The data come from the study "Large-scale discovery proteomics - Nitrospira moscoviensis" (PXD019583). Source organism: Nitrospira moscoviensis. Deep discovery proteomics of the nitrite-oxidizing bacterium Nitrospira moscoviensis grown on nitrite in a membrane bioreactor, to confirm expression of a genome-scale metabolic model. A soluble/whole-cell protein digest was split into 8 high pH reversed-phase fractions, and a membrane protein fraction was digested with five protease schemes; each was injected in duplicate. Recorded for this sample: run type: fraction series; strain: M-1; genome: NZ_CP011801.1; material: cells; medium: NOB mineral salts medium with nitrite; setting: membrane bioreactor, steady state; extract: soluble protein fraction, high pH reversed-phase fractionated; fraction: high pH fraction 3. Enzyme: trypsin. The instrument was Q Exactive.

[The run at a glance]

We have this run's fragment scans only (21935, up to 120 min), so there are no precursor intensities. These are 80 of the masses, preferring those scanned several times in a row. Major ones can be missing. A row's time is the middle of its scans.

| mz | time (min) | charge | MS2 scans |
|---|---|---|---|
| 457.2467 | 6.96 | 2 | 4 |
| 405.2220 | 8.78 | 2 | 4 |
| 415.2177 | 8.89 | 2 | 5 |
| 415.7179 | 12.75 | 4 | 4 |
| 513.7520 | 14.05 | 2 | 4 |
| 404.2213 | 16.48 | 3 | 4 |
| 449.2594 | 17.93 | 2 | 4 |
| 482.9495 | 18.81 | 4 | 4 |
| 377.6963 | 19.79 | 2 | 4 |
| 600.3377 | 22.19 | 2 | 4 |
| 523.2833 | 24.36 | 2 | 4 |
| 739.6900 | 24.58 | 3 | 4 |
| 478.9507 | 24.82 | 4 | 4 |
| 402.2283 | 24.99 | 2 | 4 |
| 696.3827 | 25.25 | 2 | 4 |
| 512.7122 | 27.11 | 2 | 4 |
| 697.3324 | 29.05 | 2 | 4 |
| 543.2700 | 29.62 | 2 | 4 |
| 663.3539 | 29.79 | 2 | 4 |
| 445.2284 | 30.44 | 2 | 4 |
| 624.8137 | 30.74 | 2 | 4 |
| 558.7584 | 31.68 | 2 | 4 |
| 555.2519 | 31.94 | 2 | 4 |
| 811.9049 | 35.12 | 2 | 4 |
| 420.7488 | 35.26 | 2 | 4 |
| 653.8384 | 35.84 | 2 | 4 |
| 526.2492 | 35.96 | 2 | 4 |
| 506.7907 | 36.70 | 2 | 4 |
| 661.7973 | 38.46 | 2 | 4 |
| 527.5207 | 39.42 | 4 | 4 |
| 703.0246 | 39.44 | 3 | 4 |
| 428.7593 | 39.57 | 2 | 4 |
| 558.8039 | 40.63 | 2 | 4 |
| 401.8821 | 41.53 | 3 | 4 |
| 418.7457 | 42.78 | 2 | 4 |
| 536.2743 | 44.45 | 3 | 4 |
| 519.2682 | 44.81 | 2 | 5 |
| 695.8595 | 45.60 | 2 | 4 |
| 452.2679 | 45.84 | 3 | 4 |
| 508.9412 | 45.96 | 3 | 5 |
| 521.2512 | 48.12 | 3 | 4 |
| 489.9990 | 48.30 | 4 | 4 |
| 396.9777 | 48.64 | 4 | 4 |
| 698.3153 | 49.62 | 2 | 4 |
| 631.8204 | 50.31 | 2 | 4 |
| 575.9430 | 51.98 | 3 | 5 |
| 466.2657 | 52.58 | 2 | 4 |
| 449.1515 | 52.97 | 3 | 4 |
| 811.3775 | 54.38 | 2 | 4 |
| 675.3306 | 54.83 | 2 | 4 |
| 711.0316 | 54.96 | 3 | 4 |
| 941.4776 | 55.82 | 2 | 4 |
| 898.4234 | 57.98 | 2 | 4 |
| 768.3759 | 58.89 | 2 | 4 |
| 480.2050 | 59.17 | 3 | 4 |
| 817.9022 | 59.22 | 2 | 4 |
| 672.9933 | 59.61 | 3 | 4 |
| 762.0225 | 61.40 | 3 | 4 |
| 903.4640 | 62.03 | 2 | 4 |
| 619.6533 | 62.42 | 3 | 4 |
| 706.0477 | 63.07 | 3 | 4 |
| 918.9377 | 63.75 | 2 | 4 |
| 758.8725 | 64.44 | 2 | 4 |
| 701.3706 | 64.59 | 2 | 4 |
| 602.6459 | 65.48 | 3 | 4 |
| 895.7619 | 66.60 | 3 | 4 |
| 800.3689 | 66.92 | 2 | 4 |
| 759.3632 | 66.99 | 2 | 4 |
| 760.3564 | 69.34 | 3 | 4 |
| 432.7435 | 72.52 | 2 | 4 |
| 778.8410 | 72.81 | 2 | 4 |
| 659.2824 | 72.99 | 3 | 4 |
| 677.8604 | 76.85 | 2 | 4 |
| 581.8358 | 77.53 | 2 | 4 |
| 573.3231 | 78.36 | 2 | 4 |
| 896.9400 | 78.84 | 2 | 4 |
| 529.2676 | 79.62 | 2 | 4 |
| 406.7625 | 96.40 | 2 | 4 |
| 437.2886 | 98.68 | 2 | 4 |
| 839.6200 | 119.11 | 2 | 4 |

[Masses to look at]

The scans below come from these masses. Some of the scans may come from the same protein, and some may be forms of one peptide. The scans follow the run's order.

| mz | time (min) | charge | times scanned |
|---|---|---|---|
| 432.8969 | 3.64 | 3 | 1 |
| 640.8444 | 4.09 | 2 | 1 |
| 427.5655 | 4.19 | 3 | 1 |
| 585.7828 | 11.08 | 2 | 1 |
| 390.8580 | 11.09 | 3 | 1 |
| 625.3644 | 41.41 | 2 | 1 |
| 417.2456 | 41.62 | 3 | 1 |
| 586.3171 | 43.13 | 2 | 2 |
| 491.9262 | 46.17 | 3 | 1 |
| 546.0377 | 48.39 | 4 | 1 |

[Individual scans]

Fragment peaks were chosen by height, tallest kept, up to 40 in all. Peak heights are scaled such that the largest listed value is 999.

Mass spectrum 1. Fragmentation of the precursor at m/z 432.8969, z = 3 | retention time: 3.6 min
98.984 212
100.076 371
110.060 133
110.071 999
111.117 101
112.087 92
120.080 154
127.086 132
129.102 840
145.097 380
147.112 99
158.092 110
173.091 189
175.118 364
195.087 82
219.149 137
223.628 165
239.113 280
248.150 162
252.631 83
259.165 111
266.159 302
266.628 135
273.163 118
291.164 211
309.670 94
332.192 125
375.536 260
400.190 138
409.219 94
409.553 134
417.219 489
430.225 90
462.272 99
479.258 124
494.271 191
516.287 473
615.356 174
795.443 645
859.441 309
Proposed sequence: ATHKPM[Oxidation]VVQNR, almost certain
From: Putative 2,5-diketo-D-gluconic acid reductase (NITMOv2_2022, A0A0K2GC65)
Peak assignments: [(110.07, "imm H"), (795.44, "y7-CH4SO"), (417.22, "y3"), (516.29, "y4"), (145.10, "a2"), (175.12, "y1"), (859.44, "y7"), (266.16, "HK internal"), (239.11, "TH internal"), (375.54, "y9^3"), (494.27, "y8^2"), (173.09, "b2"), (615.36, "y5"), (400.19, "y3-NH3"), (409.55, "y10^3 iso1"), (158.09, "y1-NH3"), (462.27, "y8-CH4SO^2"), (409.22, "y10^3"), (112.09, "imm R-NH3"), (430.23, "y7^2")]

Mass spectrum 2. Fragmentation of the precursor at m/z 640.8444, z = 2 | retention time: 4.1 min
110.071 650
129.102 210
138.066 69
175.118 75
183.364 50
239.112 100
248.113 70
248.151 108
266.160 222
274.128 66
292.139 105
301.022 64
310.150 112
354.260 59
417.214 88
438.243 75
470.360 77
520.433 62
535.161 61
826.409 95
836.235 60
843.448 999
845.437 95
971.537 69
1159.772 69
Relative to scan 1, this peptide measures about 15.99 Da lighter. Recurring here: that scan's y1 and y3. Moved by the same mass: that scan's y7 to 843.45.
Proposed sequence: ATHKPMVVQNR, highly likely
From: Putative 2,5-diketo-D-gluconic acid reductase (NITMOv2_2022, A0A0K2GC65)
Peak assignments: [(843.45, "y7"), (110.07, "imm H"), (266.16, "HK internal"), (310.15, "b3"), (292.14, "b3-H2O"), (239.11, "TH internal"), (826.41, "y7-NH3"), (417.21, "y3"), (175.12, "y1"), (438.24, "b4"), (971.54, "y8")]

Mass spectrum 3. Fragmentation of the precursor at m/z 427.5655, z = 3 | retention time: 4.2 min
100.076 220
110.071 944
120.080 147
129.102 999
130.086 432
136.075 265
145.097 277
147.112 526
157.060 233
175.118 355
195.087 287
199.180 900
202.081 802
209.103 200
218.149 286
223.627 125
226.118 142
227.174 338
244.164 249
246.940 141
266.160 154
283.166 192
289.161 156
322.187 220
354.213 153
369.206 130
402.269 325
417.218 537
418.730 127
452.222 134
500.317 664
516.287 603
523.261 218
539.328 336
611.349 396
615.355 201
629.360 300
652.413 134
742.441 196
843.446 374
The same neutral mass as scan 2, at another charge and at about the same time. The peaks in common include that scan's y1, y3 and y7.
Proposed sequence: ATHKPMVVQNR, almost certain
From: Putative 2,5-diketo-D-gluconic acid reductase (NITMOv2_2022, A0A0K2GC65)
Peak assignments: [(110.07, "imm H"), (516.29, "y4"), (417.22, "y3"), (843.45, "y7"), (175.12, "y1"), (145.10, "a2"), (615.36, "y5"), (289.16, "y2")]
Looks chimeric with: SNIHALAK, 2+, precursor 427.25. Ions: y1 147.11, b2 202.08, y2 218.15, y4 402.27, b4 452.22, b5 523.26, y5 539.33, y6 652.41

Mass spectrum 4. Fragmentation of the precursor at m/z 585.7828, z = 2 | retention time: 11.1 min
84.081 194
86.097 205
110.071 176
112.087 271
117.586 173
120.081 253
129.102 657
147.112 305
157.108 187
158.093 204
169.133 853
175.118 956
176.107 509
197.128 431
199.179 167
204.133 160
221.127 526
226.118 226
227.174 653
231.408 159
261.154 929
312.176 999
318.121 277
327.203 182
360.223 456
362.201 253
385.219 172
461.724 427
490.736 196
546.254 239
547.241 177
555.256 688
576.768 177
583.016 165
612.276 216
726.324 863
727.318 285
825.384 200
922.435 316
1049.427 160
Proposed sequence: FTPVNGQDHR, almost certain
From: Putative 2,5-diketo-D-gluconic acid reductase (NITMOv2_2022, A0A0K2GC65)
Peak assignments: [(312.18, "y2"), (175.12, "y1"), (726.32, "y6"), (555.26, "y4"), (221.13, "a2"), (461.72, "y8^2"), (922.44, "y8"), (112.09, "imm R-NH3"), (120.08, "imm F"), (612.28, "y5"), (158.09, "y1-NH3"), (825.38, "y7"), (157.11, "y1-H2O"), (576.77, "precursor-H2O^2"), (110.07, "imm H")]

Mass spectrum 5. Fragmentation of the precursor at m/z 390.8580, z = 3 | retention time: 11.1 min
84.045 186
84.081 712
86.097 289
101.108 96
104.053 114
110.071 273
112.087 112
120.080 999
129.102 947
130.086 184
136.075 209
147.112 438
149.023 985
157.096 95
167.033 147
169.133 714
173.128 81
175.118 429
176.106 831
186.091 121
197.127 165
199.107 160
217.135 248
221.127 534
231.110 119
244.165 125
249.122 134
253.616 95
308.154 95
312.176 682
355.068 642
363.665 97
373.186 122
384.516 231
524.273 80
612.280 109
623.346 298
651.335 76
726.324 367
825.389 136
Same neutral mass as scan 4, in a different charge state and at about the same time. Shared peaks include that scan's y1, y2, y5, y6 and y7.
Proposed sequence: FTPVNGQDHR, almost certain
From: Putative 2,5-diketo-D-gluconic acid reductase (NITMOv2_2022, A0A0K2GC65)
Peak assignments: [(120.08, "imm F"), (312.18, "y2"), (221.13, "a2"), (175.12, "y1"), (726.32, "y6"), (110.07, "imm H"), (84.05, "imm Q-NH3"), (825.39, "y7"), (249.12, "b2"), (231.11, "b2-H2O"), (112.09, "imm R-NH3"), (612.28, "y5"), (363.67, "y6^2"), (308.15, "y8^3")]

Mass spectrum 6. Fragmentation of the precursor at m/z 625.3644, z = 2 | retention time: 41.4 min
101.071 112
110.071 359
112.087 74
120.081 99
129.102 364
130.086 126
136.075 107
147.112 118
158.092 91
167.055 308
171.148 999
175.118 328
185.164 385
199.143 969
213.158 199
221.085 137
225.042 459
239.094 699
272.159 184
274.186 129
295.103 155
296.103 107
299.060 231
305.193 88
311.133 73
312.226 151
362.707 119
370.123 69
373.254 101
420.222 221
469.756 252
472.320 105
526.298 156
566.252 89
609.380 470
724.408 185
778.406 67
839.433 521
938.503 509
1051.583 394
Proposed sequence: VVIVDDHVVVR, almost certain
From: Transcriptional regulatory protein DevR (DosR) (devR, A0A0K2GH63)
Peak assignments: [(171.15, "a2"), (199.14, "b2"), (839.43, "y7"), (938.50, "y8"), (609.38, "y5"), (1051.58, "y9"), (185.16, "VI-CO internal"), (110.07, "imm H"), (175.12, "y1"), (469.76, "y8^2"), (420.22, "y7^2"), (213.16, "VI internal"), (724.41, "y6"), (526.30, "y9^2"), (312.23, "b3"), (274.19, "y2"), (362.71, "y6^2"), (472.32, "y4"), (373.25, "y3"), (158.09, "y1-NH3"), (305.19, "y5^2"), (112.09, "imm R-NH3"), (778.41, "b7")]

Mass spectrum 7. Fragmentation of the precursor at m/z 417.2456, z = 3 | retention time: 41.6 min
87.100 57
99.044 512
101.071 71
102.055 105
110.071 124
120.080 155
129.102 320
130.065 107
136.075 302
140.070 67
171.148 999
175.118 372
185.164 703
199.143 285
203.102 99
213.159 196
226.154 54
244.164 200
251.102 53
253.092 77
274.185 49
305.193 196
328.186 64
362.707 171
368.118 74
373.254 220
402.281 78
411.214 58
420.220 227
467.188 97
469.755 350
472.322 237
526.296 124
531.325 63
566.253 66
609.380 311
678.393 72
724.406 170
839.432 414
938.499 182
Same neutral mass as scan 6, in a different charge state and at about the same time. Shared peaks include that scan's y5^2, y6, y6^2, y7, y7^2, y8, y8^2 and y9^2.
Proposed sequence: VVIVDDHVVVR, almost certain
From: Transcriptional regulatory protein DevR (DosR) (devR, A0A0K2GH63)
Peak assignments: [(171.15, "a2"), (185.16, "VI-CO internal"), (839.43, "y7"), (175.12, "y1"), (469.76, "y8^2"), (609.38, "y5"), (199.14, "b2"), (472.32, "y4"), (420.22, "y7^2"), (373.25, "y3"), (213.16, "VI internal"), (305.19, "y5^2"), (938.50, "y8"), (362.71, "y6^2"), (724.41, "y6"), (110.07, "imm H"), (526.30, "y9^2"), (467.19, "VDDH internal"), (253.09, "DH internal"), (368.12, "DDH internal"), (328.19, "IVD internal"), (411.21, "y7-H2O^2"), (274.19, "y2")]

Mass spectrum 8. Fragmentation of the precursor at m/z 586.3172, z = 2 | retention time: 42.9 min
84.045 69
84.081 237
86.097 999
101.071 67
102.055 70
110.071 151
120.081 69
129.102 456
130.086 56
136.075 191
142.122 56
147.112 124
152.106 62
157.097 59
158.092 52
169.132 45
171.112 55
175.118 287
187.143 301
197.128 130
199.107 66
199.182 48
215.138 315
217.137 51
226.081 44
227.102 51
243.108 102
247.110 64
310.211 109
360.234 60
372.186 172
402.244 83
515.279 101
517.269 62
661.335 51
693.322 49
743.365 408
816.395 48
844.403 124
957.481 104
Proposed sequence: LTLTPEDVQR, almost certain
From: Putative 2,5-diketo-D-gluconic acid reductase (NITMOv2_2022, A0A0K2GC65)
Peak assignments: [(86.10, "imm L/I"), (743.37, "y6"), (215.14, "b2"), (187.14, "a2"), (175.12, "y1"), (372.19, "y6^2"), (197.13, "b2-H2O"), (310.21, "b3-H2O"), (402.24, "y3"), (102.06, "imm E"), (84.05, "imm E-H2O"), (101.07, "imm Q"), (199.11, "TP internal"), (517.27, "y4"), (171.11, "TP-CO internal"), (158.09, "y1-NH3"), (227.10, "PE internal")]

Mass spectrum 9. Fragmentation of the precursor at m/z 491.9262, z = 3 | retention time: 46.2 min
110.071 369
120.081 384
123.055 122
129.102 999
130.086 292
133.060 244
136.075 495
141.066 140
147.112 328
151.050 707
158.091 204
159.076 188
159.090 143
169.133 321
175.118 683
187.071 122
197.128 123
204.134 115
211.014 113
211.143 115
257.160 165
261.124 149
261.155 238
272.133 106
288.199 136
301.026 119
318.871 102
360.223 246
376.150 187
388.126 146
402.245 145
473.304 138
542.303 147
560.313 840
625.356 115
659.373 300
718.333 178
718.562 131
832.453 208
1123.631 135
Proposed sequence: LPYDGTAPVGTQVR, highly likely
From: Putative 2,5-diketo-D-gluconic acid reductase (NITMOv2_2022, A0A0K2GC65)
Peak assignments: [(560.31, "y5"), (175.12, "y1"), (136.08, "imm Y"), (659.37, "y6"), (158.09, "y1-NH3"), (376.15, "PYD internal"), (718.33, "b7"), (257.16, "y2-NH3"), (542.30, "y5-H2O"), (402.25, "y3"), (211.14, "b2")]

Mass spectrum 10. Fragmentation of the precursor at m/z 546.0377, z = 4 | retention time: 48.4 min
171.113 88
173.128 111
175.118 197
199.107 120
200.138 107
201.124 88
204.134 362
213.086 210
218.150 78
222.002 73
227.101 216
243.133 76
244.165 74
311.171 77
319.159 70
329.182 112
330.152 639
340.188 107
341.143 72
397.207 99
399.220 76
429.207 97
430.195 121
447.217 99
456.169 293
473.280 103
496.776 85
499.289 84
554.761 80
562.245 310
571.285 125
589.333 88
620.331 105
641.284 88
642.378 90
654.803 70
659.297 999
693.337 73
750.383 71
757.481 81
Proposed sequence: AKELTVGDKAPELGIPDQDGK, highly likely
From: thioredoxin-dependent peroxiredoxin (bcp, A0A0K2GAH9)
Peak assignments: [(659.30, "y6"), (330.15, "y6^2"), (204.13, "y2"), (562.25, "y5"), (456.17, "PDQD internal"), (227.10, "PE internal"), (213.09, "PD internal"), (430.20, "y4-NH3"), (199.11, "PE-CO internal"), (329.18, "b3"), (173.13, "TV-CO internal"), (200.14, "b2"), (340.19, "PEL internal"), (620.33, "b12^2"), (397.21, "PELG internal"), (447.22, "y4"), (429.21, "y4-H2O"), (642.38, "b6"), (641.28, "y6-H2O"), (201.12, "TV internal"), (171.11, "LG internal"), (311.17, "b3-H2O"), (243.13, "EL internal"), (341.14, "PDQ internal"), (319.16, "y3")]

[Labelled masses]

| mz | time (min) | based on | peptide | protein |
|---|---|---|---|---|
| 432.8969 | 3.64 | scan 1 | ATHKPM[Oxidation]VVQNR | Putative 2,5-diketo-D-gluconic acid reductase (A0A0K2GC65) |
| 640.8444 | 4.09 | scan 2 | ATHKPMVVQNR | Putative 2,5-diketo-D-gluconic acid reductase (A0A0K2GC65) |
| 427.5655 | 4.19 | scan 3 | ATHKPMVVQNR | Putative 2,5-diketo-D-gluconic acid reductase (A0A0K2GC65) |
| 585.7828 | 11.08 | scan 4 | FTPVNGQDHR | Putative 2,5-diketo-D-gluconic acid reductase (A0A0K2GC65) |
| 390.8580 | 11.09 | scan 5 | FTPVNGQDHR | Putative 2,5-diketo-D-gluconic acid reductase (A0A0K2GC65) |
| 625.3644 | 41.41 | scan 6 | VVIVDDHVVVR | devR |
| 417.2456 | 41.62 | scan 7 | VVIVDDHVVVR | devR |
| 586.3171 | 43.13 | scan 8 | LTLTPEDVQR | Putative 2,5-diketo-D-gluconic acid reductase (A0A0K2GC65) |
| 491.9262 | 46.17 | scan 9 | LPYDGTAPVGTQVR | Putative 2,5-diketo-D-gluconic acid reductase (A0A0K2GC65) |
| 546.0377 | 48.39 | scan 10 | AKELTVGDKAPELGIPDQDGK | bcp |

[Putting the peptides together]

- Scans 1, 2, 3, 4, 5, 8 and 9: 4 peptides of Putative 2,5-diketo-D-gluconic acid reductase (NITMOv2_2022, A0A0K2GC65). These scans cover residues 77-100, 169-179 and 264-273 of its 279 residues.